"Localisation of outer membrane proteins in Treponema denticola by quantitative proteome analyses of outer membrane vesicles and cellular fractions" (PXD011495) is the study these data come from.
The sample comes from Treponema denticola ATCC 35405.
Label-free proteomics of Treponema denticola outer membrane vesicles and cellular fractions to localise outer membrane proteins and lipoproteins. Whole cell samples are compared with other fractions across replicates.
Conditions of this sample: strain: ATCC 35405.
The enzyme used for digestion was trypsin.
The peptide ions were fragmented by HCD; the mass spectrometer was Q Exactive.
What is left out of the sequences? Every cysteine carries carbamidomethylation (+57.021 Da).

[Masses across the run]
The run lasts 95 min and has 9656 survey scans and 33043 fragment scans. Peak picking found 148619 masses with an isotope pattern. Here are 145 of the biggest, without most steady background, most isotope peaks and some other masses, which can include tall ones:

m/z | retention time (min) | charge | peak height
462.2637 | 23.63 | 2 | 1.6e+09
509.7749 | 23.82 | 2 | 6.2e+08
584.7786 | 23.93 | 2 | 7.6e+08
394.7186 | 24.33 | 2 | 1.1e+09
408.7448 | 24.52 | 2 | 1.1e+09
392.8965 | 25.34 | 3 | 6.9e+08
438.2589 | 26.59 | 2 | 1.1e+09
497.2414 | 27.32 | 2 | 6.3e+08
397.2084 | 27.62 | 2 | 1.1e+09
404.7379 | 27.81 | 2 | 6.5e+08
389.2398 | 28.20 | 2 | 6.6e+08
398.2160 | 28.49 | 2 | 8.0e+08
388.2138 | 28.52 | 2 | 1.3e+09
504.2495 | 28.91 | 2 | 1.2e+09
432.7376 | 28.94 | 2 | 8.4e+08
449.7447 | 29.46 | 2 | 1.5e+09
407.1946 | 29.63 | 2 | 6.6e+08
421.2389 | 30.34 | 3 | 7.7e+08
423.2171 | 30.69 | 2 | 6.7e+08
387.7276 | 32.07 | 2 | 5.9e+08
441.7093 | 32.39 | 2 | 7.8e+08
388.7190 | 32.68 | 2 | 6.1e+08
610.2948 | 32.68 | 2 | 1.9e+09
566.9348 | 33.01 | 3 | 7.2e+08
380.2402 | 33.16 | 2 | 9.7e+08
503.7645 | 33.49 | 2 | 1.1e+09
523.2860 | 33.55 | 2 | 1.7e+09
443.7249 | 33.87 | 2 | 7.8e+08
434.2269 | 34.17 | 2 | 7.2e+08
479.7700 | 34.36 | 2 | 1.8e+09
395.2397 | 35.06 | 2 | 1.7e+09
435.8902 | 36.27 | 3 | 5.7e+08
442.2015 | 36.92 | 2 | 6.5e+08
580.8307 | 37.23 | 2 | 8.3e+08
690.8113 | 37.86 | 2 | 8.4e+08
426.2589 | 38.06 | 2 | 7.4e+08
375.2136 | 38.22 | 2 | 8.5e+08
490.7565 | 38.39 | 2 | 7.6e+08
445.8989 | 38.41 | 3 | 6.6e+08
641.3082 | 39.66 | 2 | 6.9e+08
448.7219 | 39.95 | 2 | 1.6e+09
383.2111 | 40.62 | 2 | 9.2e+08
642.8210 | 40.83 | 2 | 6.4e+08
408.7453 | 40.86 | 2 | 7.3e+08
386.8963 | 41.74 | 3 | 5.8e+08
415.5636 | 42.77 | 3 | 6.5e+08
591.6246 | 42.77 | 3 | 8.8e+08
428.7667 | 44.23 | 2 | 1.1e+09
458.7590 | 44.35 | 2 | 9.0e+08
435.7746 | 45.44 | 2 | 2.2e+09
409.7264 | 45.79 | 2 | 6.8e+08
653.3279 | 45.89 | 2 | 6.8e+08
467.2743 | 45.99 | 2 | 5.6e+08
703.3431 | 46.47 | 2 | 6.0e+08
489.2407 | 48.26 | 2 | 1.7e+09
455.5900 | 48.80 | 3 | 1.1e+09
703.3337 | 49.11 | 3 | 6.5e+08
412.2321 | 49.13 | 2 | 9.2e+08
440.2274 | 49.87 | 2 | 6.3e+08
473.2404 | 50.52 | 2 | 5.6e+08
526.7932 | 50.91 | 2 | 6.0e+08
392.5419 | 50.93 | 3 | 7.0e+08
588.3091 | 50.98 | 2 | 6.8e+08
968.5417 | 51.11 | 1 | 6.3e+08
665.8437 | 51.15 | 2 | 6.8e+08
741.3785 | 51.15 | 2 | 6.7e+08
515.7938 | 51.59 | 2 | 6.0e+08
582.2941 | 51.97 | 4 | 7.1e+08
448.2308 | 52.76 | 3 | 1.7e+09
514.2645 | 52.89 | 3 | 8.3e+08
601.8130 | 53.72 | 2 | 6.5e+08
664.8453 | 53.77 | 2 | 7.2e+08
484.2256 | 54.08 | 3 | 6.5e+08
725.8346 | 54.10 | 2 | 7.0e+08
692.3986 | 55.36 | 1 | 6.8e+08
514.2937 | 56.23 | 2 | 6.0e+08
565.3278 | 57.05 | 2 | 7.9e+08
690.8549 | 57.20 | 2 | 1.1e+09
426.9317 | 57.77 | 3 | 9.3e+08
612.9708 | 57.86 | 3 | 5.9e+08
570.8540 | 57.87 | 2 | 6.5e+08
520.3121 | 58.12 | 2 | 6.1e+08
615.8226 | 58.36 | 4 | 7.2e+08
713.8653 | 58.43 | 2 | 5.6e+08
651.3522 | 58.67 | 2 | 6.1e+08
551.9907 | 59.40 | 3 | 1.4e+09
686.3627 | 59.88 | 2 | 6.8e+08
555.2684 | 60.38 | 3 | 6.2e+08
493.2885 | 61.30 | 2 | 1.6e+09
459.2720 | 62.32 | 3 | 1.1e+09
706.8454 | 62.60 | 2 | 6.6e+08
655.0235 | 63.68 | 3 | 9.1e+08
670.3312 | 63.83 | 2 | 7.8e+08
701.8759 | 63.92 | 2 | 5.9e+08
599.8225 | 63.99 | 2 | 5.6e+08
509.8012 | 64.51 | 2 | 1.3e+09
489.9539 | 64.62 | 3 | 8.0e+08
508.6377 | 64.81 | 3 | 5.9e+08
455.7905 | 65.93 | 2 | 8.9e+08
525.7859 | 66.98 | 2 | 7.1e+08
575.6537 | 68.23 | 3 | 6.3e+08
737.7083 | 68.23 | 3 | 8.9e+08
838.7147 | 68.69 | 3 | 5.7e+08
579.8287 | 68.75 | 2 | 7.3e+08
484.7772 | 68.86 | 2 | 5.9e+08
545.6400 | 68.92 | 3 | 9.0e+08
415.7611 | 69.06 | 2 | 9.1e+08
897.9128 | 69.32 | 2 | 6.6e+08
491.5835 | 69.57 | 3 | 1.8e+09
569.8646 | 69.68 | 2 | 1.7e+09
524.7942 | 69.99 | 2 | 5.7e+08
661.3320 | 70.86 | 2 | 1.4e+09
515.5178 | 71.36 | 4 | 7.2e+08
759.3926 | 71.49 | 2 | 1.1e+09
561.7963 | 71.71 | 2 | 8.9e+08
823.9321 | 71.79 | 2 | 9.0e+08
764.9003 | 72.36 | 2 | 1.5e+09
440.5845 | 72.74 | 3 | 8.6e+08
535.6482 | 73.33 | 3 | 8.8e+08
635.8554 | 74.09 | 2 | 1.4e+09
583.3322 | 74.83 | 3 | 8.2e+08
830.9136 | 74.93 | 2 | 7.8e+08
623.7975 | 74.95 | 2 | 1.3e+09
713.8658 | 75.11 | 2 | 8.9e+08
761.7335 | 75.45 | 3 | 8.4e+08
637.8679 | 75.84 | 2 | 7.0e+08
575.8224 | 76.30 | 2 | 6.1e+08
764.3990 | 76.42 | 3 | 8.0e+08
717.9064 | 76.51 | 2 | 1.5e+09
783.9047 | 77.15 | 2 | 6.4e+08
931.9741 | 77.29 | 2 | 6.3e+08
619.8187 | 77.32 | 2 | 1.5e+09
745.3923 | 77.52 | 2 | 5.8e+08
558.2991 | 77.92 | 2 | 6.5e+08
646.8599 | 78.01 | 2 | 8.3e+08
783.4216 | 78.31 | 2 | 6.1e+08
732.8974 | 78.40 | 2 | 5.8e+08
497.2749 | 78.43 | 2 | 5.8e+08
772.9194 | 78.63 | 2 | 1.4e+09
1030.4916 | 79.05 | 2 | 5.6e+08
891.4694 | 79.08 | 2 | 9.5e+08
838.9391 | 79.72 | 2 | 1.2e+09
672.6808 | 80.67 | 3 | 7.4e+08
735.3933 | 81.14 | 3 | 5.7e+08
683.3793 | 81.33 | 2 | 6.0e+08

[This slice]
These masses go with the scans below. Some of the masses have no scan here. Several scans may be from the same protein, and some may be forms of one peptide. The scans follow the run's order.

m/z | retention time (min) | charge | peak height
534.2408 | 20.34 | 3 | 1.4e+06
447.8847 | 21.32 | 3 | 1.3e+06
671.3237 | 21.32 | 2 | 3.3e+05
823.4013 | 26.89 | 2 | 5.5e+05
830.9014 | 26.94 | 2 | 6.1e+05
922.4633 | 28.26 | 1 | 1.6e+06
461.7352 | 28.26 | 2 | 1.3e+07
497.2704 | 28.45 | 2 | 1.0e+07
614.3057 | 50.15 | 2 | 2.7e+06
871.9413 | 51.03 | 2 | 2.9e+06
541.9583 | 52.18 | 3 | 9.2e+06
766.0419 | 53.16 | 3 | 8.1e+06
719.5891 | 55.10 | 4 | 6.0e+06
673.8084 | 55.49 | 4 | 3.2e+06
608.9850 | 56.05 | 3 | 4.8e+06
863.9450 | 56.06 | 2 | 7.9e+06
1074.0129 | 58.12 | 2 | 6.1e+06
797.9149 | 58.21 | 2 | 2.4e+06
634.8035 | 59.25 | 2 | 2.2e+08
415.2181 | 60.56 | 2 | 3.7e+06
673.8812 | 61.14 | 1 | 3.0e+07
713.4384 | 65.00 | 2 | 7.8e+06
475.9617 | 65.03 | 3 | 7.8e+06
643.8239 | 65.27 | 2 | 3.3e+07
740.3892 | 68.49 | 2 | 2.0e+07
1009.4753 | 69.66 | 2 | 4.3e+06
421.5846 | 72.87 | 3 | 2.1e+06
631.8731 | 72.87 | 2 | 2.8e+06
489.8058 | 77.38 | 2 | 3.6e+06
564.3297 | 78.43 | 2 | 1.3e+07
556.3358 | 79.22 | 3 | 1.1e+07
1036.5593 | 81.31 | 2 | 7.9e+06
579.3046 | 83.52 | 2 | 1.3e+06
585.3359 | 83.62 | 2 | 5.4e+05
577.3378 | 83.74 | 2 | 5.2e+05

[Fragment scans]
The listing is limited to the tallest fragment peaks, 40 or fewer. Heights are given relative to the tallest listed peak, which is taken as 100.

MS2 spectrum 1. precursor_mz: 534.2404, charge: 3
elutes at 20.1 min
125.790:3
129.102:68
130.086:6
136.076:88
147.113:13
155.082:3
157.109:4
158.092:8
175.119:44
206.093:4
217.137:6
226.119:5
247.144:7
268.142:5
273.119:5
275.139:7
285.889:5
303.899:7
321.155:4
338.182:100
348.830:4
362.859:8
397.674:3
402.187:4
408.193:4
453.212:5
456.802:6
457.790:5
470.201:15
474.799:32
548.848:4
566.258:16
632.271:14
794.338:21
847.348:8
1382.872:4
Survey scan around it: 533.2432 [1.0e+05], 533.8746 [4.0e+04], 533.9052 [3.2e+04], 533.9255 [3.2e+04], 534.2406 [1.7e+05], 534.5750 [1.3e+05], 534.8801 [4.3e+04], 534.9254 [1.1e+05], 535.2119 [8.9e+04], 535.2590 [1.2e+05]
Annotation: no ion series assigned
Proposed sequence: no reliable match

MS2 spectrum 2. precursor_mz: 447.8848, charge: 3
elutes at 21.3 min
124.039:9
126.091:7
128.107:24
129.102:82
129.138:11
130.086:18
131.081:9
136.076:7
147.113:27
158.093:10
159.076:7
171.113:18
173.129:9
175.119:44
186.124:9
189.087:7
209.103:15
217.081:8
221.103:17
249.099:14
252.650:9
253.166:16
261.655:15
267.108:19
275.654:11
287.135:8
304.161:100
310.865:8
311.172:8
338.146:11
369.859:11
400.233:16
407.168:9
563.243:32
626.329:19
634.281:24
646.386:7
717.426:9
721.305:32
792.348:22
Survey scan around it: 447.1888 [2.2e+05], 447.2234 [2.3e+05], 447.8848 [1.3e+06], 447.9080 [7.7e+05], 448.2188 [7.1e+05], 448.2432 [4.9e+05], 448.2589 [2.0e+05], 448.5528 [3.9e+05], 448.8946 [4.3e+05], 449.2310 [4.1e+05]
Annotation: 128.107 [a1], 131.081 [internal-AS-CO], 158.093 [y1-NH3], 159.076 [internal-AS], 175.119 [y1], 209.103 [internal-HA], 249.099 [internal-EH-H2O], 267.108 [internal-EH], 275.654 [b4^2], 287.135 [y2-NH3], 304.161 [y2], 311.172 [b5^2], 338.146 [internal-EHA], 563.243 [y5], 634.281 [y6], 721.305 [y7], 792.348 [y8]
Proposed sequence: [Acetyl]-LKEHASAGSDER
Certainty: fairly confident
From: Membrane protein insertase YidC (yidC, Q73JM1)

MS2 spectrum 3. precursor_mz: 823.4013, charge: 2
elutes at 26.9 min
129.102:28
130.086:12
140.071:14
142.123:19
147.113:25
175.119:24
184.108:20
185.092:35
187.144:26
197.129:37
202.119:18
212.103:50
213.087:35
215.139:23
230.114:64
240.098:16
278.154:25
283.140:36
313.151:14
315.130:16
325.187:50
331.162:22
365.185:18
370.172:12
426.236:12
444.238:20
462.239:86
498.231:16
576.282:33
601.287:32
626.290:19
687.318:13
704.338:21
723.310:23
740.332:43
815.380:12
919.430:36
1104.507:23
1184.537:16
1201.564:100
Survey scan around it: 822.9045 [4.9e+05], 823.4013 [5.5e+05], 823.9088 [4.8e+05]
Annotation: 129.102 [y1-H2O], 130.086 [y1-NH3], 147.113 [y1], 184.108 [internal-NP-CO], 185.092 [internal-PS], 187.144 [a2], 197.129 [b2-H2O], 202.119 [internal-TQ-CO], 212.103 [internal-NP], 215.139 [b2], 230.114 [internal-TQ], 278.154 [y2], 283.140 [internal-PGQ], 313.151 [internal-TQT-H2O], 325.187 [b3-H2O], 331.162 [internal-TQT], 365.185 [y3], 370.172 [internal-PGQS], 426.236 [b4-H2O], 462.239 [y4], 498.231 [internal-PGQSQ], 576.282 [y5], 601.287 [y11^2], 626.290 [internal-PGQSQQ], 687.318 [y6-NH3], 704.338 [y6], 815.380 [y7-NH3], 919.430 [y8], 1104.507 [y10], 1184.537 [y11-NH3], 1201.564 [y11]
Proposed sequence: LTQTPGQSQQNPSMK with an M+1 precursor
Certainty: fairly confident
From: Membrane protein insertase YidC (yidC, Q73JM1)

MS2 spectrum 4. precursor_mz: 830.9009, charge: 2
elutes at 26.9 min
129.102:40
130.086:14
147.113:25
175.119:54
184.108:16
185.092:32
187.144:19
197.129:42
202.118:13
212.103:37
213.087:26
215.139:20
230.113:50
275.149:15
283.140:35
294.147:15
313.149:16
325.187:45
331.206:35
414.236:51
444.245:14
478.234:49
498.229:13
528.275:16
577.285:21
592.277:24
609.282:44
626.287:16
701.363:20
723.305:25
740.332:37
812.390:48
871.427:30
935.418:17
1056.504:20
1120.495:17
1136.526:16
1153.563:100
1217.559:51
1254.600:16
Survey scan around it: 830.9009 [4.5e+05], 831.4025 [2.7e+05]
Annotation: 129.102 [y1-H2O], 130.086 [y1-NH3], 147.113 [y1], 187.144 [a2], 197.129 [b2-H2O], 215.139 [b2], 283.140 [internal-PGQ], 294.147 [y2], 325.187 [b3-H2O], 414.236 [y4-CH4SO], 444.245 [b4], 478.234 [y4], 498.229 [internal-PGQSQ], 528.275 [y5-CH4SO], 577.285 [y11-CH4SO^2], 592.277 [y5], 609.282 [y11^2], 626.287 [internal-PGQSQQ], 871.427 [y8-CH4SO], 935.418 [y8], 1056.504 [y10-CH4SO], 1120.495 [y10], 1153.563 [y11-CH4SO], 1217.559 [y11], 1254.600 [y12-CH4SO]
Proposed sequence: LTQTPGQSQQNPSM[Oxidation]K
Certainty: confident
From: Membrane protein insertase YidC (yidC, Q73JM1)

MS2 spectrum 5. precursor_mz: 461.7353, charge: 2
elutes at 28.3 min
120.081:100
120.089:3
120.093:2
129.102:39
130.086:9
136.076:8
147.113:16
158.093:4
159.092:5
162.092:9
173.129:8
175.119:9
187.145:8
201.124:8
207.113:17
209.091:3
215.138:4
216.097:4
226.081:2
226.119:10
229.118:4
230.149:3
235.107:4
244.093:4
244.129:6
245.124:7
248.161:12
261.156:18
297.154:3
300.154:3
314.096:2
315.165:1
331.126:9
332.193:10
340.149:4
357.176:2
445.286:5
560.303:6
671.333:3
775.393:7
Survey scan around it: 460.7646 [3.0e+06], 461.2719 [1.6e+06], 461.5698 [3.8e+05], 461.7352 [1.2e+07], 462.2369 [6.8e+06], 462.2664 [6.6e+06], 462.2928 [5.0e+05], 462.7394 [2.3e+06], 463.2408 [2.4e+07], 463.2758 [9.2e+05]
Annotation: 120.081 [immonium F], 129.102 [y1-H2O], 130.086 [y1-NH3], 147.113 [y1], 201.124 [internal-DL-CO], 207.113 [a2], 216.097 [internal-SQ], 229.118 [internal-DL], 235.107 [b2], 244.093 [internal-QD], 244.129 [y2-NH3], 261.156 [y2], 300.154 [internal-DLA], 315.165 [y3-NH3], 331.126 [internal-SQD], 332.193 [y3], 357.176 [internal-QDL], 445.286 [y4], 560.303 [y5], 671.333 [y6-NH3], 775.393 [y7]
Proposed sequence: FSQDLANK
Certainty: confident
From: Uncharacterized protein (TDE_2545, Q73JZ4)

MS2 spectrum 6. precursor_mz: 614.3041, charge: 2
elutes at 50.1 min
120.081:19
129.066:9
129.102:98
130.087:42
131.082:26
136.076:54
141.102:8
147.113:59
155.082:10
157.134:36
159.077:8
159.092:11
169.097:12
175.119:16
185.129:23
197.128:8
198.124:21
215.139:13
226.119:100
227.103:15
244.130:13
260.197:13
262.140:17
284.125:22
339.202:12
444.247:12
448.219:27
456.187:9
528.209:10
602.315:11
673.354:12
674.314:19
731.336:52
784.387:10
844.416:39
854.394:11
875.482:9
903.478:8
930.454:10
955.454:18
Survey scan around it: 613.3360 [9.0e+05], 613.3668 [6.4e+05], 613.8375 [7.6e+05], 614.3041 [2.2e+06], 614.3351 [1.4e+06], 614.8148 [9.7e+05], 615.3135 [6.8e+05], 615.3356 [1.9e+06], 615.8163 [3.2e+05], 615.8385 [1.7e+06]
Annotation: 129.102 [y1-H2O], 130.087 [y1-NH3], 131.082 [a2], 147.113 [y1], 159.077 [b2], 159.092 [immonium W], 244.130 [y2-H2O], 262.140 [y2], 284.125 [internal-GPE], 339.202 [internal-PQI], 448.219 [y3], 528.209 [internal-PEWD], 674.314 [y5], 731.336 [y6], 844.416 [y7], 955.454 [y8-NH3]
Proposed sequence: SAPQIGPEWDK
Certainty: confident
From: Membrane protein insertase YidC (yidC, Q73JM1)

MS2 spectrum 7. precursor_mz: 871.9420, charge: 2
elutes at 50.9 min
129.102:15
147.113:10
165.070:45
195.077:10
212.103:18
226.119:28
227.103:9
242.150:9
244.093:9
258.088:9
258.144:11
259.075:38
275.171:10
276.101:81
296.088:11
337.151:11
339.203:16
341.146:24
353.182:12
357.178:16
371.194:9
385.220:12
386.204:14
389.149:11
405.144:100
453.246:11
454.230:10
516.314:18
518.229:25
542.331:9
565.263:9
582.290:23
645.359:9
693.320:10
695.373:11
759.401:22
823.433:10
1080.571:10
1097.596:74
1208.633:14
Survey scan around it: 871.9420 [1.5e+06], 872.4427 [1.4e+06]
Annotation: 129.102 [y1-H2O], 147.113 [y1], 212.103 [b2-CH4SO], 226.119 [internal-QP], 242.150 [internal-LQ], 244.093 [internal-NE], 258.088 [b2-H2O], 258.144 [y2-NH3], 259.075 [b2-NH3], 275.171 [y2], 276.101 [b2], 339.203 [internal-LQP], 341.146 [b3-CH4SO], 353.182 [internal-QEL-H2O], 357.178 [internal-INE], 371.194 [internal-QEL], 385.220 [y3-H2O], 386.204 [y3-NH3], 405.144 [b3], 453.246 [internal-PQIN], 454.230 [b4-CH4SO], 516.314 [y4], 518.229 [b4], 582.290 [b5-CH4SO], 645.359 [y5], 695.373 [internal-PQINEL], 759.401 [y6], 1080.571 [y9-NH3], 1097.596 [y9], 1208.633 [y10-NH3]
Proposed sequence: M[Oxidation]QELQPQINELQQK
Certainty: confident
From: Membrane protein insertase YidC (yidC, Q73JM1)

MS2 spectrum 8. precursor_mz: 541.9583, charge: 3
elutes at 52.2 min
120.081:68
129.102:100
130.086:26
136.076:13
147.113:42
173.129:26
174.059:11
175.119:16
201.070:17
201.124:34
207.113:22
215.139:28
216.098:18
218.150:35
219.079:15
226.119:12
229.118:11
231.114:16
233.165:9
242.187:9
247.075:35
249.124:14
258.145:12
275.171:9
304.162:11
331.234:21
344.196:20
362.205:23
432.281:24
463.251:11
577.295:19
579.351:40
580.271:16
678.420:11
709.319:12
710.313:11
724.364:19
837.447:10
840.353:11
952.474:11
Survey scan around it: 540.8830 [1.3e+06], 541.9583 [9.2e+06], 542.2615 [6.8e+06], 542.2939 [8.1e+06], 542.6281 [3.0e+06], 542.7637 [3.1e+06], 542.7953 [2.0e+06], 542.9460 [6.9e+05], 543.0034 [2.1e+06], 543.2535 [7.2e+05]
Annotation: 120.081 [immonium F], 129.102 [y1-H2O], 130.086 [y1-NH3], 147.113 [y1], 201.124 [y2-NH3], 218.150 [y2], 242.187 [b2], 331.234 [y3], 344.196 [internal-KNT], 362.205 [internal-FTL], 432.281 [y4], 579.351 [y5], 678.420 [y6]
Proposed sequence: LKNTDGSETVFTLAK
Certainty: confident
From: Membrane protein insertase YidC (yidC, Q73JM1)

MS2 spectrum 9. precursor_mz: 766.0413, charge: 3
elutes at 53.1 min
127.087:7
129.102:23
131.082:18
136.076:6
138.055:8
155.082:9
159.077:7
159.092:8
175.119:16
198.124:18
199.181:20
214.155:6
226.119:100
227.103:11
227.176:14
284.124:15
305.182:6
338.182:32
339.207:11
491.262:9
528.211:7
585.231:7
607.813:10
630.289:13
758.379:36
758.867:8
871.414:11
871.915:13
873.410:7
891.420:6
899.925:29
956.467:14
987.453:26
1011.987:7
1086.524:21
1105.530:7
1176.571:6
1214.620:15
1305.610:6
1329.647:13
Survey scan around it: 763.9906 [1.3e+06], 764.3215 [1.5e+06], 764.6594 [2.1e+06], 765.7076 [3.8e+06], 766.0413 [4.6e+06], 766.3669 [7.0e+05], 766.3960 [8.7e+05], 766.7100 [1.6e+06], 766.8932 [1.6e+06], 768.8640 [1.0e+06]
Annotation: 127.087 [internal-GP-CO], 131.082 [a2], 136.076 [immonium Y], 155.082 [internal-GP], 159.077 [b2], 159.092 [immonium W], 175.119 [y1], 198.124 [internal-PQ-CO], 226.119 [internal-PQ], 227.103 [internal-PE], 284.124 [internal-GPE], 338.182 [y2], 528.211 [internal-PEWD], 607.813 [y9^2], 630.289 [y4], 758.379 [y5], 871.414 [y13^2], 871.915 [y13^2 iso1], 873.410 [y6], 891.420 [y14-NH3^2], 899.925 [y14^2], 956.467 [y15^2], 987.453 [y7], 1011.987 [y16-NH3^2], 1086.524 [y8], 1214.620 [y9], 1329.647 [y10]
Proposed sequence: SAPQIGPEWDKVNDKYEYR with an M+1 precursor
Certainty: confident
From: Membrane protein insertase YidC (yidC, Q73JM1)

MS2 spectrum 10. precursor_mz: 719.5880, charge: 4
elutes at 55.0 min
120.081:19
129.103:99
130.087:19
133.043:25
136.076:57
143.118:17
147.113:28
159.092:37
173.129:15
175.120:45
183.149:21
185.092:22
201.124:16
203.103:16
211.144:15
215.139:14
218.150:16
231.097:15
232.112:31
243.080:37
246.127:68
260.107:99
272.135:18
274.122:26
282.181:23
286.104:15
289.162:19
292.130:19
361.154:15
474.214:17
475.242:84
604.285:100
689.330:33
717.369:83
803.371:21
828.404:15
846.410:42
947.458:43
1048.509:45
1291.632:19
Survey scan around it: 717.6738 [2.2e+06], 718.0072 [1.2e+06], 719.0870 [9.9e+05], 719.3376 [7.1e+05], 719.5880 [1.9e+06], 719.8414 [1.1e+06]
Annotation: 133.043 [immonium C(cam)], 136.076 [immonium Y], 159.092 [immonium W], 173.129 [internal-LS-CO], 175.120 [y1], 185.092 [internal-TT-H2O], 201.124 [internal-LS], 203.103 [internal-TT], 231.097 [internal-TE], 232.112 [a2], 246.127 [internal-CL-CO], 260.107 [b2], 272.135 [y2-NH3], 274.122 [internal-CL], 289.162 [y2], 361.154 [internal-CLS], 475.242 [y3], 604.285 [y4], 717.369 [y5], 828.404 [y6-H2O], 846.410 [y6], 947.458 [y7], 1048.509 [y8], 1291.632 [y11]
Proposed sequence: VCLSSEYKEDNKESGVTTEIEWNR with an M+2 precursor
Certainty: leaning
Could also be: VCLSSEYKEDN[Deamidated]KESGVTTEIEWNR with an M+1 precursor, doubtful
From: Uncharacterized protein (TDE_2545, Q73JZ4)

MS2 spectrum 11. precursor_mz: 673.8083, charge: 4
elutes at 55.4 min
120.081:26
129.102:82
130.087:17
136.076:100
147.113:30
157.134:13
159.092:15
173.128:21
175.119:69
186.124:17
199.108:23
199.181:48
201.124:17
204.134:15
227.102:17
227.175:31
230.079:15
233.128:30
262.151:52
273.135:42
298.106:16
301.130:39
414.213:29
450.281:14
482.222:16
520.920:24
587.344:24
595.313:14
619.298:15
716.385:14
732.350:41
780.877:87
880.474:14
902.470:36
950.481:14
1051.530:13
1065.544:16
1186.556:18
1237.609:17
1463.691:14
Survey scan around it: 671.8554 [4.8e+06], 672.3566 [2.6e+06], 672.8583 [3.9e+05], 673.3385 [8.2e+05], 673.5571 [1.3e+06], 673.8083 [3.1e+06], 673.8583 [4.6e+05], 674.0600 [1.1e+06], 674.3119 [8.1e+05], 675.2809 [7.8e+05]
Annotation: 120.081 [immonium F], 159.092 [immonium W], 175.119 [y1], 199.108 [internal-PE-CO], 227.102 [internal-PE], 230.079 [internal-ND], 273.135 [a2], 301.130 [b2], 414.213 [b3], 450.281 [y3], 520.920 [y13^3], 587.344 [y4], 619.298 [y10^2], 716.385 [y5], 732.350 [y12^2], 780.877 [y13^2], 950.481 [y7], 1051.530 [y8], 1463.691 [y12]
Proposed sequence: NWIENNDSSAPPEGETSFEHFKR with an M+1 precursor
Certainty: fairly confident
From: Phosphoglycerate mutase family protein (TDE_2384, Q73K38)

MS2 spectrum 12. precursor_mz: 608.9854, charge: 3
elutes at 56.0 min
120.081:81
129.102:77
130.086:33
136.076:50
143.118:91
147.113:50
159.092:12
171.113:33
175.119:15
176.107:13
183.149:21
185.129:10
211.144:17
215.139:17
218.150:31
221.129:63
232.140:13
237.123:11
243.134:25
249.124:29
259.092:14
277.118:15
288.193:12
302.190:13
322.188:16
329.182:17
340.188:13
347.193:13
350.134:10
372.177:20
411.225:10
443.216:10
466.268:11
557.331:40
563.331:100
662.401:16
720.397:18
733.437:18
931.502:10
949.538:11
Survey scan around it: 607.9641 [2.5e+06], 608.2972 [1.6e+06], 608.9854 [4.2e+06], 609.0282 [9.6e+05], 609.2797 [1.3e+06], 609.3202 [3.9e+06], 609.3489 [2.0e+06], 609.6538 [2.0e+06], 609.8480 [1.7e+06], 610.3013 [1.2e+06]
Annotation: 120.081 [immonium F], 129.102 [y1-H2O], 130.086 [y1-NH3], 136.076 [immonium Y], 143.118 [a2], 147.113 [y1], 171.113 [b2], 183.149 [internal-PI-CO], 211.144 [internal-PI], 215.139 [internal-LT], 218.150 [y2], 221.129 [internal-TF-CO], 243.134 [internal-IE], 249.124 [internal-TF], 259.092 [internal-EE], 277.118 [internal-FE], 329.182 [y3-H2O], 340.188 [internal-PIE], 347.193 [y3], 411.225 [internal-PIEA], 466.268 [y8-H2O^2], 557.331 [y5], 720.397 [y6], 949.538 [y8]
Proposed sequence: GLTFEEAQTKYPIEAK
Certainty: fairly confident
From: Phosphoglycerate mutase family protein (TDE_2384, Q73K38)

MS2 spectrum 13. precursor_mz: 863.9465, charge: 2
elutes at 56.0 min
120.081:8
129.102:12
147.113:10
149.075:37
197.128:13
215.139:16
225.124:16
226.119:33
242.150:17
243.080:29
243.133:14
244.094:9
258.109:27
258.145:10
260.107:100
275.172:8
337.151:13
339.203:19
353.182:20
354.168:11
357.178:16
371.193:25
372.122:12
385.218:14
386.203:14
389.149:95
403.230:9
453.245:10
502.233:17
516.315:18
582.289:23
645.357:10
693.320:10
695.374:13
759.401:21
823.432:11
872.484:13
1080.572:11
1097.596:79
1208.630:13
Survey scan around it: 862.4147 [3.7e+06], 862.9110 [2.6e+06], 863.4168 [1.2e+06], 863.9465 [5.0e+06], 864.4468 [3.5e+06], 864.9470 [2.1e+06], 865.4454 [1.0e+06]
Compared with scan 7, this peptide measures about 15.99 Da lighter. Shared peaks include that scan's y1, y2, y4, y5, y6 and y9. Shifted by that mass: that scan's b2 to 260.107, b3 to 389.149, b4 to 502.233.
Annotation: 129.102 [y1-H2O], 147.113 [y1], 215.139 [internal-EL-CO], 225.124 [internal-EL-H2O], 226.119 [internal-QP], 242.150 [internal-LQ], 243.080 [b2-NH3], 243.133 [internal-EL], 244.094 [internal-NE], 258.109 [internal-QE], 258.145 [y2-NH3], 260.107 [b2], 275.172 [y2], 339.203 [internal-LQP], 353.182 [internal-QEL-H2O], 357.178 [internal-INE], 371.193 [internal-QEL], 372.122 [b3-NH3], 385.218 [y3-H2O], 386.203 [y3-NH3], 389.149 [b3], 403.230 [y3], 453.245 [internal-PQIN], 502.233 [b4], 516.315 [y4], 582.289 [internal-PQINE], 645.357 [y5], 695.374 [internal-PQINEL], 759.401 [y6], 872.484 [y7], 1080.572 [y9-NH3], 1097.596 [y9], 1208.630 [y10-NH3]
Proposed sequence: MQELQPQINELQQK
Certainty: confident
From: Membrane protein insertase YidC (yidC, Q73JM1)

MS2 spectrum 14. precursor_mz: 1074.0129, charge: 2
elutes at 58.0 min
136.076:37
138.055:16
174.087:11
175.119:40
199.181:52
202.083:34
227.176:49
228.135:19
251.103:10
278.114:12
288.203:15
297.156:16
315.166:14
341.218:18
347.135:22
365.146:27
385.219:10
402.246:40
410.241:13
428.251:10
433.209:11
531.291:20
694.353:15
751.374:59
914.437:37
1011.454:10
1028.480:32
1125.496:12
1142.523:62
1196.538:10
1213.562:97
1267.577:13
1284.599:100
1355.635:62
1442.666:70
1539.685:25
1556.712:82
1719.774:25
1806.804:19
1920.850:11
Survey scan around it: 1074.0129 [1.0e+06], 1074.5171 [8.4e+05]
Annotation: 136.076 [immonium Y], 174.087 [internal-NS-CO], 175.119 [y1], 199.181 [a2], 202.083 [internal-NS], 227.176 [b2], 228.135 [internal-LN], 251.103 [internal-SY], 278.114 [internal-YN], 288.203 [y2], 297.156 [internal-LNS-H2O], 315.166 [internal-LNS], 341.218 [b3], 347.135 [internal-NSY-H2O], 365.146 [internal-NSY], 385.219 [y3-NH3], 402.246 [y3], 410.241 [b4-H2O], 428.251 [b4], 531.291 [y4], 694.353 [y5], 751.374 [y6], 914.437 [y7], 1011.454 [y8-NH3], 1028.480 [y8], 1125.496 [y9-NH3], 1142.523 [y9], 1196.538 [y10-NH3], 1213.562 [y10], 1267.577 [y11-NH3], 1284.599 [y11], 1355.635 [y12], 1442.666 [y13], 1539.685 [y14-NH3], 1556.712 [y14], 1719.774 [y15], 1806.804 [y16], 1920.850 [y17]
Proposed sequence: ILNSYNSAAANNYGYENLR
Certainty: confident
From: Membrane protein insertase YidC (yidC, Q73JM1)

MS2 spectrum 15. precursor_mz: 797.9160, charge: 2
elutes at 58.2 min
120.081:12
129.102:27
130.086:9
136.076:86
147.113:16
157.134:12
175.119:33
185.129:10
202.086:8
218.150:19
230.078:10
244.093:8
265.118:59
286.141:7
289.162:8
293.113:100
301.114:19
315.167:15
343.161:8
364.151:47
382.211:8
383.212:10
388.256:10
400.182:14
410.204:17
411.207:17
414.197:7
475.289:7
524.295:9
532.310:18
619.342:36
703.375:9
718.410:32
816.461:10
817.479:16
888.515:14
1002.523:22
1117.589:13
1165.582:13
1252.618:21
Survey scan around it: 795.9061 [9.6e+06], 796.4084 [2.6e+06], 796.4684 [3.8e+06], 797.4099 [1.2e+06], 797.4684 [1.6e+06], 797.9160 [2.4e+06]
Annotation: 129.102 [y1-H2O], 130.086 [y1-NH3], 136.076 [immonium Y], 147.113 [y1], 157.134 [internal-AL-CO], 185.129 [internal-AL], 218.150 [y2], 230.078 [internal-ND], 265.118 [a2], 286.141 [internal-DAV], 293.113 [b2], 301.114 [internal-NDA], 315.167 [internal-GSGI], 343.161 [internal-LND], 364.151 [b3], 388.256 [y4], 400.182 [internal-NDAV], 414.197 [internal-ALND], 475.289 [y5], 532.310 [y6], 619.342 [y7], 718.410 [y8], 817.479 [y9], 888.515 [y10], 1117.589 [y12]
Proposed sequence: YEALNDAVVSGSGIAK with an M+1 precursor
Certainty: confident
From: NAD kinase (nadK, Q73MB8)

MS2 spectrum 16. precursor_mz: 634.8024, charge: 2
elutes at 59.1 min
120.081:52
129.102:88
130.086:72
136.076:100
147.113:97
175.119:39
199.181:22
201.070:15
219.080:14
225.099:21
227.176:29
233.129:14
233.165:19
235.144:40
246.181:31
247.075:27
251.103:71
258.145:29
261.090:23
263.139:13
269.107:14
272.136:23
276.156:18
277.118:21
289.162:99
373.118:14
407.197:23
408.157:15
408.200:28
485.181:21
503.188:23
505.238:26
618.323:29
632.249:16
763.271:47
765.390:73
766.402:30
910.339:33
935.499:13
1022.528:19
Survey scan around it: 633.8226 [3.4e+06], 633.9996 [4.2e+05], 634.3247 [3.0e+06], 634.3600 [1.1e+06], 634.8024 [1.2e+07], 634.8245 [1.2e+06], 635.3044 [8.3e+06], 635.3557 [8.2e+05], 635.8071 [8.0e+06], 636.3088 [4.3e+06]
Annotation: 120.081 [immonium F], 175.119 [y1], 219.080 [a2], 247.075 [b2], 258.145 [internal-SGI], 272.136 [y2-NH3], 289.162 [y2], 373.118 [b4-H2O], 505.238 [y4], 618.323 [y5], 765.390 [y6], 935.499 [y8], 1022.528 [y9]
Proposed sequence: MDSGIFITDNR
Certainty: confident
From: Uncharacterized protein (TDE_2545, Q73JZ4)

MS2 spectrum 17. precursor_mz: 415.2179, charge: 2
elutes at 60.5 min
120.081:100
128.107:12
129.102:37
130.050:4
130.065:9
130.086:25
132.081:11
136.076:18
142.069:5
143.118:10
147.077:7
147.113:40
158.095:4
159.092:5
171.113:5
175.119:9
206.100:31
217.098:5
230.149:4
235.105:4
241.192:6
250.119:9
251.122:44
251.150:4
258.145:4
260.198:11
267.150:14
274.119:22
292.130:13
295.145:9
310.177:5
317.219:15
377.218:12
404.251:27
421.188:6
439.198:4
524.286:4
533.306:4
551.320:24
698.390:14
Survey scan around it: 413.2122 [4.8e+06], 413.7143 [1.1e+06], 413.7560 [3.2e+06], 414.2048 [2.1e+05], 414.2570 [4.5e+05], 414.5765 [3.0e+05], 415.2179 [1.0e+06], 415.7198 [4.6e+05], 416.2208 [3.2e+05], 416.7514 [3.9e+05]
Annotation: 120.081 [immonium F], 129.102 [y1-H2O], 130.086 [y1-NH3], 143.118 [internal-GI-CO], 147.113 [y1], 171.113 [internal-GI], 251.122 [a2], 258.145 [internal-SGI], 260.198 [y2], 267.150 [internal-FF-CO], 274.119 [internal-FSG-H2O], 292.130 [internal-FSG], 295.145 [internal-FF], 317.219 [y3], 404.251 [y4], 439.198 [internal-FFSG], 533.306 [y5-H2O], 551.320 [y5], 698.390 [y6]
Proposed sequence: MFFSGIK
Certainty: confident
From: Membrane protein insertase YidC (yidC, Q73JM1)

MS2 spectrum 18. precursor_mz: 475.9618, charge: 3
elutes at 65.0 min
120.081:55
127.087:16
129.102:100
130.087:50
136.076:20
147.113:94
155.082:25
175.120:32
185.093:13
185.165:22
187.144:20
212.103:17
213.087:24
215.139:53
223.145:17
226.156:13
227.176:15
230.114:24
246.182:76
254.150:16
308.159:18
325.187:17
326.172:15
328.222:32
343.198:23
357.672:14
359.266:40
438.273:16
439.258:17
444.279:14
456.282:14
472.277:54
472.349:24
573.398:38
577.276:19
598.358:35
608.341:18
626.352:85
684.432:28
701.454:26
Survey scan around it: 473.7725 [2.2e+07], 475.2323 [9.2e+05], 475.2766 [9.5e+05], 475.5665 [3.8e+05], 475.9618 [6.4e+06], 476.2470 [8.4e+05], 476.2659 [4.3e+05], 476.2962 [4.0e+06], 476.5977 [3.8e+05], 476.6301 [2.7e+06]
Annotation: 127.087 [internal-PG-CO], 129.102 [y1-H2O], 130.087 [y1-NH3], 147.113 [y1], 155.082 [internal-PG], 187.144 [internal-TL-CO], 212.103 [internal-QT-H2O], 215.139 [internal-TL], 227.176 [internal-LL], 230.114 [internal-QT], 246.182 [y2], 254.150 [internal-PGV], 325.187 [internal-QTL-H2O], 328.222 [internal-TLL], 343.198 [internal-QTL], 359.266 [y3], 444.279 [a4], 456.282 [internal-QTLL], 472.277 [b4], 472.349 [y4], 573.398 [y5], 598.358 [a6], 608.341 [b6-H2O], 626.352 [b6], 684.432 [y6-NH3], 701.454 [y6]
Proposed sequence: KTELPGVQTLLVK
Certainty: confident
From: Uncharacterized protein (TDE_2545, Q73JZ4)

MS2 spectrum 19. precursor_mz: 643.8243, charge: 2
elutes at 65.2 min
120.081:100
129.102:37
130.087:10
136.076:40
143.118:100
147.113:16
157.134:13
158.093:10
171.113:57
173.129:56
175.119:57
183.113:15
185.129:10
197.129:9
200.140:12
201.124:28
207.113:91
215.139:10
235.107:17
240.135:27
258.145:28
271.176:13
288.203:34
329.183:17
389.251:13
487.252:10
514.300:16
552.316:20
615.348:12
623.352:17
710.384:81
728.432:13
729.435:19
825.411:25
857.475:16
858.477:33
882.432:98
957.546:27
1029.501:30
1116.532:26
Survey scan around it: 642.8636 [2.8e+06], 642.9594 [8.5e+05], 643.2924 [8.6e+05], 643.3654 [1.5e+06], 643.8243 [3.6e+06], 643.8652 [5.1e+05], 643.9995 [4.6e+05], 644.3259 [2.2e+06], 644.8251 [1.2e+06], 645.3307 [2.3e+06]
Annotation: 120.081 [immonium F], 136.076 [immonium Y], 143.118 [a2], 158.093 [y1-NH3], 171.113 [b2], 173.129 [internal-LS-CO], 175.119 [y1], 183.113 [internal-LS-H2O], 197.129 [internal-TL-H2O], 201.124 [internal-LS], 207.113 [internal-SF-CO], 215.139 [internal-TL], 235.107 [internal-SF], 240.135 [b3-H2O], 258.145 [b3], 271.176 [y2-NH3], 288.203 [y2], 389.251 [y3], 552.316 [y4], 623.352 [y5], 710.384 [y6], 825.411 [y7], 882.432 [y8], 1029.501 [y9], 1116.532 [y10]
Proposed sequence: GLSFGDSAYTLR
Certainty: confident
From: Membrane protein insertase YidC (yidC, Q73JM1)

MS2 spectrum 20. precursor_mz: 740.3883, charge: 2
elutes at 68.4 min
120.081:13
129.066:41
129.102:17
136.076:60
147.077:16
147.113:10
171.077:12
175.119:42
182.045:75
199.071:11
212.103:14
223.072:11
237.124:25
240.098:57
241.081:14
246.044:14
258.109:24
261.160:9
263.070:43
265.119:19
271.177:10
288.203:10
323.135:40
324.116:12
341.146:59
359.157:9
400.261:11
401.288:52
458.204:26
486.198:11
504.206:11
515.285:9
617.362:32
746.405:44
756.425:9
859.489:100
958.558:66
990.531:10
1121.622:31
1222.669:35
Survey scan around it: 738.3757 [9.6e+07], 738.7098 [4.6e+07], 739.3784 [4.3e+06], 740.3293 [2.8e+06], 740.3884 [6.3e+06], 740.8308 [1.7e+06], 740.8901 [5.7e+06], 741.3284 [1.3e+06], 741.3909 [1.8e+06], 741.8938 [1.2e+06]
Annotation: 136.076 [immonium Y], 175.119 [y1], 237.124 [internal-TY-CO], 240.098 [b2-H2O], 241.081 [b2-NH3], 258.109 [b2], 265.119 [internal-TY], 271.177 [y2-NH3], 288.203 [y2], 341.146 [b3-H2O], 359.157 [b3], 401.288 [y3], 504.206 [b4-H2O], 617.362 [y5], 746.405 [y6], 859.489 [y7], 958.558 [y8], 1121.622 [y9], 1222.669 [y10]
Proposed sequence: EQTYVIETDIIR
Certainty: confident
From: Membrane protein insertase YidC (yidC, Q73JM1)

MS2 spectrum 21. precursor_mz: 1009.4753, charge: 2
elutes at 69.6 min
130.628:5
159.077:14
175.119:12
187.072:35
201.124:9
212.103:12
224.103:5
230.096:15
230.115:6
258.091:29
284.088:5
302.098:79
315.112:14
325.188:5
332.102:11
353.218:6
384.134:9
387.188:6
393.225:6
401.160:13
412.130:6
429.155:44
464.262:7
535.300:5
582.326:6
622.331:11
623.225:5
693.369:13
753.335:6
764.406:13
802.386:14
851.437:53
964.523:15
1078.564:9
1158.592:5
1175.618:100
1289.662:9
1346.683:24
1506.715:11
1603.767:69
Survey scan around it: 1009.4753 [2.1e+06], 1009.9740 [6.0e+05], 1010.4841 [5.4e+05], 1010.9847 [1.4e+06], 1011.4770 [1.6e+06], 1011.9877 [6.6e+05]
Annotation: 159.077 [a2], 175.119 [y1], 187.072 [b2], 201.124 [internal-IS], 212.103 [internal-NP], 230.096 [internal-PC-CO], 230.115 [internal-SAA], 258.091 [internal-PC], 284.088 [b3-H2O], 302.098 [b3], 315.112 [internal-PCG], 325.188 [internal-PNI], 332.102 [internal-CGN], 393.225 [y3], 429.155 [internal-PCGN], 464.262 [y4], 535.300 [y5], 622.331 [y6], 693.369 [y7], 764.406 [y8], 802.386 [y16^2], 851.437 [y9], 964.523 [y10], 1078.564 [y11], 1158.592 [y12-NH3], 1175.618 [y12], 1289.662 [y13], 1346.683 [y14], 1506.715 [y15], 1603.767 [y16]
Proposed sequence: DADIPCGNPNISAASAAFAR
Certainty: confident
From: Uncharacterized protein (TDE_2545, Q73JZ4)

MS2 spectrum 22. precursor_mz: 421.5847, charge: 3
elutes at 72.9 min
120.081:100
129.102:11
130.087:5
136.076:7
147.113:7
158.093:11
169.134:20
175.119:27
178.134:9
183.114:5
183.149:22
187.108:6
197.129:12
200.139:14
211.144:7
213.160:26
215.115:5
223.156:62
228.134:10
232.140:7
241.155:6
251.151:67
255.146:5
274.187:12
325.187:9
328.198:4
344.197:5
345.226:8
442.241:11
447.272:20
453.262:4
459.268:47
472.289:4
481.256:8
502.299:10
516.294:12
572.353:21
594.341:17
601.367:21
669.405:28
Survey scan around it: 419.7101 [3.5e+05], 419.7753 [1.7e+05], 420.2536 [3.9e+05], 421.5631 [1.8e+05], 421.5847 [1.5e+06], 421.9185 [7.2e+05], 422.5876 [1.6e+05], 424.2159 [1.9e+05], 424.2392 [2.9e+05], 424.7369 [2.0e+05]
Annotation: 120.081 [immonium F], 158.093 [y1-NH3], 169.134 [internal-PV-CO], 175.119 [y1], 183.149 [internal-IP-CO], 197.129 [internal-PV], 200.139 [internal-IN-CO], 211.144 [internal-IP], 215.115 [y2-NH3], 223.156 [a2], 228.134 [internal-IN], 232.140 [y2], 251.151 [b2], 325.187 [internal-PIN], 328.198 [y3-NH3], 344.197 [internal-PVF], 345.226 [y3], 442.241 [y4-NH3], 447.272 [b4], 459.268 [y4], 572.353 [y5], 594.341 [b5], 669.405 [y6]
Proposed sequence: HIPVFPINLGR
Certainty: confident
From: NAD kinase (nadK, Q73MB8)

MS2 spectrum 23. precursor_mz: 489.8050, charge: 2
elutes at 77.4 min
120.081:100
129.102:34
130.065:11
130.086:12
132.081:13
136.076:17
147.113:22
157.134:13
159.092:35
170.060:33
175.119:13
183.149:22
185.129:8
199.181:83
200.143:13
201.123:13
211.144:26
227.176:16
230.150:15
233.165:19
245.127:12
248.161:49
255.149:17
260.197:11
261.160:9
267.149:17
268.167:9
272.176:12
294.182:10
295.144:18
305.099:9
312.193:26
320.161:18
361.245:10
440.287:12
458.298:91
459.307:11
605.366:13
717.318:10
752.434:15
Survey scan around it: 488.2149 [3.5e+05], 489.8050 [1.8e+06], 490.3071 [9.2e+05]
Annotation: 120.081 [immonium F], 129.102 [y1-H2O], 130.086 [y1-NH3], 147.113 [y1], 183.149 [internal-PL-CO], 199.181 [a2], 211.144 [internal-PL], 227.176 [b2], 230.150 [y2-H2O], 233.165 [internal-IF-CO], 245.127 [internal-FP], 248.161 [y2], 261.160 [internal-IF], 267.149 [internal-FF-CO], 294.182 [y5-H2O^2], 295.144 [internal-FF], 312.193 [internal-PLT], 361.245 [y3], 440.287 [y4-H2O], 458.298 [y4], 605.366 [y5], 752.434 [y6]
Proposed sequence: IIFFPLTK
Certainty: confident
From: Membrane protein insertase YidC (yidC, Q73JM1)

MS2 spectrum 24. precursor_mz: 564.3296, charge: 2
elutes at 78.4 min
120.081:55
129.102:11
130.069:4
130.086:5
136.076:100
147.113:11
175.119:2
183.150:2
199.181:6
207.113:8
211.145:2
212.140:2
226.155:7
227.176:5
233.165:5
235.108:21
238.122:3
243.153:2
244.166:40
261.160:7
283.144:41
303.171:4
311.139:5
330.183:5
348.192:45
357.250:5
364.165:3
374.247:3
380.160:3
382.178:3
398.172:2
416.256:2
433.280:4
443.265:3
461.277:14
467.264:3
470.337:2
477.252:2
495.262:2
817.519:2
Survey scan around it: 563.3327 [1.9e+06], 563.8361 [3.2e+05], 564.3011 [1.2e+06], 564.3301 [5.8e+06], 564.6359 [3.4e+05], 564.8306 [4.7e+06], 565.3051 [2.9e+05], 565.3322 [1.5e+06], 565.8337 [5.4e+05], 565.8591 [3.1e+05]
Annotation: 120.081 [immonium F], 129.102 [y1-H2O], 130.086 [y1-NH3], 136.076 [immonium Y], 147.113 [y1], 183.150 [internal-IP-CO], 199.181 [internal-II-CO], 207.113 [internal-FS-CO], 211.145 [internal-IP], 226.155 [y2-H2O], 227.176 [internal-II], 233.165 [internal-FI-CO], 235.108 [internal-FS], 244.166 [y2], 261.160 [internal-FI], 283.144 [a2], 311.139 [b2], 330.183 [internal-SFI-H2O], 348.192 [internal-SFI], 357.250 [y3], 364.165 [internal-FSF-H2O], 374.247 [internal-FII], 380.160 [b3-H2O], 382.178 [internal-FSF], 398.172 [b3], 461.277 [internal-SFII], 470.337 [y4], 495.262 [internal-FSFI], 817.519 [y7]
Proposed sequence: YFSFIIIPK
Certainty: confident
From: Membrane protein insertase YidC (yidC, Q73JM1)

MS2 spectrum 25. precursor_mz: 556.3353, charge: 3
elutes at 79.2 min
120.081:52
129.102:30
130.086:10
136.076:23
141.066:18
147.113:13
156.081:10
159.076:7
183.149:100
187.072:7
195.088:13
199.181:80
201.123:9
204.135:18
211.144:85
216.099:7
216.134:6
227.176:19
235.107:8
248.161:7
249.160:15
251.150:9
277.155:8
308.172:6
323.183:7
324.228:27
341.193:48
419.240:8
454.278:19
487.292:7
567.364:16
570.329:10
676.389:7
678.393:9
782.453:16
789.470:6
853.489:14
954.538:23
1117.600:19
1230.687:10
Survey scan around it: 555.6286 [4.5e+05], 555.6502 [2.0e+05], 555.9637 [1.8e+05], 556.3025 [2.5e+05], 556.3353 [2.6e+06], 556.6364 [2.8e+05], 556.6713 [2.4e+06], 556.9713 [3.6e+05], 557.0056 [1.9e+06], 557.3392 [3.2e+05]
Annotation: 129.102 [y1-H2O], 130.086 [y1-NH3], 136.076 [immonium Y], 141.066 [internal-AS-H2O], 147.113 [y1], 159.076 [internal-AS], 183.149 [internal-LP-CO], 195.088 [internal-HG], 199.181 [a2], 204.135 [y2], 211.144 [internal-LP], 216.099 [internal-SQ], 227.176 [b2], 249.160 [internal-IY-CO], 251.150 [internal-LH], 277.155 [internal-IY], 308.172 [internal-LHG], 323.183 [y3-H2O], 324.228 [b3], 341.193 [y3], 454.278 [y4], 487.292 [internal-PIIY], 567.364 [y5], 678.393 [y6-NH3], 782.453 [y7], 853.489 [y8], 954.538 [y9], 1117.600 [y10], 1230.687 [y11]
Proposed sequence: LLPIIYTASQLLHGK
Certainty: confident
From: Membrane protein insertase YidC (yidC, Q73JM1)

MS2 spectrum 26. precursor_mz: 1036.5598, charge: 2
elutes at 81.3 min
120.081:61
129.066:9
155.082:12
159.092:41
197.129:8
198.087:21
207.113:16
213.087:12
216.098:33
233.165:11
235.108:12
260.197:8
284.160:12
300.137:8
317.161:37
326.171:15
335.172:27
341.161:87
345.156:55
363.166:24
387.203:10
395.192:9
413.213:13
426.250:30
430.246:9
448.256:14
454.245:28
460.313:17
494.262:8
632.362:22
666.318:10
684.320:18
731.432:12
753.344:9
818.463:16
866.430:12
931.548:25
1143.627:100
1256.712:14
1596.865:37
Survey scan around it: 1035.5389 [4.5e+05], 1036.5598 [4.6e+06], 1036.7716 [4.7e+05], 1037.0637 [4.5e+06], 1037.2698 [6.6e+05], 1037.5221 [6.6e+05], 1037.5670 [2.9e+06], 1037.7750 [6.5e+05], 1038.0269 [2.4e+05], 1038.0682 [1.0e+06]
Annotation: 120.081 [immonium F], 129.066 [b2], 155.082 [internal-PG], 159.092 [immonium W], 198.087 [b3-H2O], 207.113 [internal-SF-CO], 213.087 [internal-PD], 216.098 [b3], 235.108 [internal-SF], 260.197 [y2], 326.171 [internal-IPD], 335.172 [a4], 341.161 [internal-PGW], 345.156 [b4-H2O], 363.166 [b4], 454.245 [internal-IPGW], 460.313 [y4], 632.362 [y6], 731.432 [y7], 818.463 [y8], 931.548 [y9], 1143.627 [y11], 1256.712 [y12], 1596.865 [y15]
Proposed sequence: GASFIPGWIPDLSVGDSILK
Certainty: confident
From: Membrane protein insertase YidC (yidC, Q73JM1)

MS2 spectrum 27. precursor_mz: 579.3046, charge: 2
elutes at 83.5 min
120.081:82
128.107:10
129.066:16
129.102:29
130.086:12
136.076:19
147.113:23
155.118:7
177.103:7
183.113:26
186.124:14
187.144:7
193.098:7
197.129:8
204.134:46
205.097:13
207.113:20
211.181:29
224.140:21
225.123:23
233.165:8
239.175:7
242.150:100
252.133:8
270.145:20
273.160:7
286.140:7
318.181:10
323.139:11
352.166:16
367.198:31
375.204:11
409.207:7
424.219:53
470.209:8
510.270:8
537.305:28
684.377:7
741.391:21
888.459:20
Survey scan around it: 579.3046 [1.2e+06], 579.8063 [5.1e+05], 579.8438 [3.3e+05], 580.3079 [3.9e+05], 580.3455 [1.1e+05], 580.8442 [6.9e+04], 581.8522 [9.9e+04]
Annotation: no ion series assigned
Proposed sequence: unassigned

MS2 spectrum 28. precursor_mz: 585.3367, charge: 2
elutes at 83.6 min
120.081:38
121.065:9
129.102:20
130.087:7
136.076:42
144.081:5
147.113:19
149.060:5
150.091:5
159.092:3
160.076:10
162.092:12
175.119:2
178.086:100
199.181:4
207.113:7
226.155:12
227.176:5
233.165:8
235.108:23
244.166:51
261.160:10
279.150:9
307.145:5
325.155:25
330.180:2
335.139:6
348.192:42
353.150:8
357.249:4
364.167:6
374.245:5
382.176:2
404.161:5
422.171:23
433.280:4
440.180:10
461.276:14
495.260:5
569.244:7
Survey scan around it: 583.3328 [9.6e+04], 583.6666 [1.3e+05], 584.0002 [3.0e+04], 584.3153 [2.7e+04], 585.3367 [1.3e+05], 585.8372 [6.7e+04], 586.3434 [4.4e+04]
Against scan 24, the neutral mass is about 42.01 Da heavier. Recurring here: scan 24's y1, y2 and y3. Shifted by that mass: that scan's b2 to 353.150, b3 to 440.180.
Annotation: 120.081 [immonium F], 129.102 [y1-H2O], 130.087 [y1-NH3], 136.076 [immonium Y], 147.113 [y1], 178.086 [a1], 199.181 [internal-II-CO], 207.113 [internal-FS-CO], 226.155 [y2-H2O], 227.176 [internal-II], 233.165 [internal-FI-CO], 235.108 [internal-FS], 244.166 [y2], 261.160 [internal-FI], 325.155 [a2], 330.180 [internal-SFI-H2O], 335.139 [b2-H2O], 348.192 [internal-SFI], 353.150 [b2], 357.249 [y3], 364.167 [internal-FSF-H2O], 374.245 [internal-FII], 382.176 [internal-FSF], 422.171 [b3-H2O], 440.180 [b3], 461.276 [internal-SFII], 495.260 [internal-FSFI], 569.244 [b4-H2O]
Proposed sequence: [Acetyl]-YFSFIIIPK
Certainty: fairly confident
From: Membrane protein insertase YidC (yidC, Q73JM1)

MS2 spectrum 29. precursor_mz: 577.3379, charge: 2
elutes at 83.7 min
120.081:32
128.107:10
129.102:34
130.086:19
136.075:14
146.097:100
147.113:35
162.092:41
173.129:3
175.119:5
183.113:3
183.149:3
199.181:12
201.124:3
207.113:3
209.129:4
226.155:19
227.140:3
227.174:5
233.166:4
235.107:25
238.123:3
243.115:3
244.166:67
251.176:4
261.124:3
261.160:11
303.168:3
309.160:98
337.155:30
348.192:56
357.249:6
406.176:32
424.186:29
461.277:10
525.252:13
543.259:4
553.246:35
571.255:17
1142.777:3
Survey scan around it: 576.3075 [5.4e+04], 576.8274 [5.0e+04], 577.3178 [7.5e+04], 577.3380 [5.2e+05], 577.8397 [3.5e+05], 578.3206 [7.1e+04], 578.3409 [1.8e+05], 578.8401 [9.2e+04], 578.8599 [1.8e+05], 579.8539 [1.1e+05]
Against scan 24, the neutral mass is about 26.02 Da heavier. Recurring here: scan 24's y1, y2 and y3. Shifted by that mass: that scan's b2 to 337.155, b3 to 424.186.
Annotation: 120.081 [immonium F], 129.102 [y1-H2O], 130.086 [y1-NH3], 136.075 [immonium Y], 147.113 [y1], 162.092 [a1], 199.181 [internal-II-CO], 207.113 [internal-FS-CO], 226.155 [y2-H2O], 227.140 [y2-NH3], 227.174 [internal-II], 233.166 [internal-FI-CO], 235.107 [internal-FS], 244.166 [y2], 261.160 [internal-FI], 309.160 [a2], 337.155 [b2], 348.192 [internal-SFI], 357.249 [y3], 406.176 [b3-H2O], 424.186 [b3], 461.277 [internal-SFII], 543.259 [a4], 553.246 [b4-H2O], 571.255 [b4]
Proposed sequence: [Delta:H(2)C(2)]-YFSFIIIPK
Certainty: fairly confident
From: Membrane protein insertase YidC (yidC, Q73JM1)

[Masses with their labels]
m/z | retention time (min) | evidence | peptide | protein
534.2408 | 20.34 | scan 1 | unlabelled | -
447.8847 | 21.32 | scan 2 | [Acetyl]-LKEHASAGSDER | yidC
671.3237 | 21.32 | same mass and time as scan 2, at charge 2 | [Acetyl]-LKEHASAGSDER | yidC
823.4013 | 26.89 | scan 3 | LTQTPGQSQQNPSMK with an M+1 precursor | yidC
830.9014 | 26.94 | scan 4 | LTQTPGQSQQNPSM[Oxidation]K | yidC
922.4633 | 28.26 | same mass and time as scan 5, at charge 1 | FSQDLANK | Uncharacterized protein (Q73JZ4)
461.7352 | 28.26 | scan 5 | FSQDLANK | Uncharacterized protein (Q73JZ4)
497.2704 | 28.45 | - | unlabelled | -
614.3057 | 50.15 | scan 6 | SAPQIGPEWDK | yidC
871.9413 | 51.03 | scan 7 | M[Oxidation]QELQPQINELQQK | yidC
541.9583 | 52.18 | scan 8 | LKNTDGSETVFTLAK | yidC
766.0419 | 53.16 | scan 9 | SAPQIGPEWDKVNDKYEYR with an M+1 precursor | yidC
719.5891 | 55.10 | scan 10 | VCLSSEYKEDNKESGVTTEIEWNR with an M+2 precursor (uncertain) | Uncharacterized protein (Q73JZ4)
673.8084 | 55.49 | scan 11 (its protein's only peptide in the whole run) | NWIENNDSSAPPEGETSFEHFKR with an M+1 precursor | Phosphoglycerate mutase family protein (Q73K38) (rests on one peptide)
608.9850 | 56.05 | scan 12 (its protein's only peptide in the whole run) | GLTFEEAQTKYPIEAK | Phosphoglycerate mutase family protein (Q73K38) (rests on one peptide)
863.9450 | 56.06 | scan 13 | MQELQPQINELQQK | yidC
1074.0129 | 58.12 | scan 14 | ILNSYNSAAANNYGYENLR | yidC
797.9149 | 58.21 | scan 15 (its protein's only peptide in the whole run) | YEALNDAVVSGSGIAK with an M+1 precursor | nadK (rests on one peptide)
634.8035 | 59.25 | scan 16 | MDSGIFITDNR | Uncharacterized protein (Q73JZ4)
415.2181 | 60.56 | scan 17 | MFFSGIK | yidC
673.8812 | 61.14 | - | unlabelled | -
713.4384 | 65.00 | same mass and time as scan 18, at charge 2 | KTELPGVQTLLVK | Uncharacterized protein (Q73JZ4)
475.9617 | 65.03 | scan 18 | KTELPGVQTLLVK | Uncharacterized protein (Q73JZ4)
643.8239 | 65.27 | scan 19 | GLSFGDSAYTLR | yidC
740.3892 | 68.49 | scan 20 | EQTYVIETDIIR | yidC
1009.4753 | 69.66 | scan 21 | DADIPCGNPNISAASAAFAR | Uncharacterized protein (Q73JZ4)
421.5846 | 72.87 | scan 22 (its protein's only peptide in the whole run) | HIPVFPINLGR | nadK (rests on one peptide)
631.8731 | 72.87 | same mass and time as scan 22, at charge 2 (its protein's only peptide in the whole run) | HIPVFPINLGR | nadK (rests on one peptide)
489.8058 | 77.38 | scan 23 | IIFFPLTK | yidC
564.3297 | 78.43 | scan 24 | YFSFIIIPK | yidC
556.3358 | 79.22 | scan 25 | LLPIIYTASQLLHGK | yidC
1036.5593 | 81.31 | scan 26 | GASFIPGWIPDLSVGDSILK | yidC
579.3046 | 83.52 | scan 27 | unlabelled | -
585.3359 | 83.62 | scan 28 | [Acetyl]-YFSFIIIPK | yidC
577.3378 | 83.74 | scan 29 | [Delta:H(2)C(2)]-YFSFIIIPK | yidC

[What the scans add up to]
- Scans 2, 3, 4, 6, 7, 8, 9, 13, 14, 17, 19, 20, 23, 24, 25, 26, 28 and 29: 14 peptides of Membrane protein insertase YidC (yidC, Q73JM1). These scans cover residues 77-88, 103-114, 166-180, 205-235, 272-280, 286-292, 330-348, 393-400, 409-422, 474-493 and 508-537 of its 582 residues.
- Scans 5, 10, 16, 18 and 21: 5 peptides of Uncharacterized protein (TDE_2545, Q73JZ4). These scans cover residues 1-11, 14-21, 29-52, 132-151 and 162-174 of its 214 residues.
- Scans 11 and 12: 2 peptides of Phosphoglycerate mutase family protein (TDE_2384, Q73K38). These scans cover residues 85-123 of its 196 residues.
- Scans 15 and 22: 2 peptides of NAD kinase (nadK, Q73MB8). These scans cover residues 74-84 and 130-145 of its 284 residues.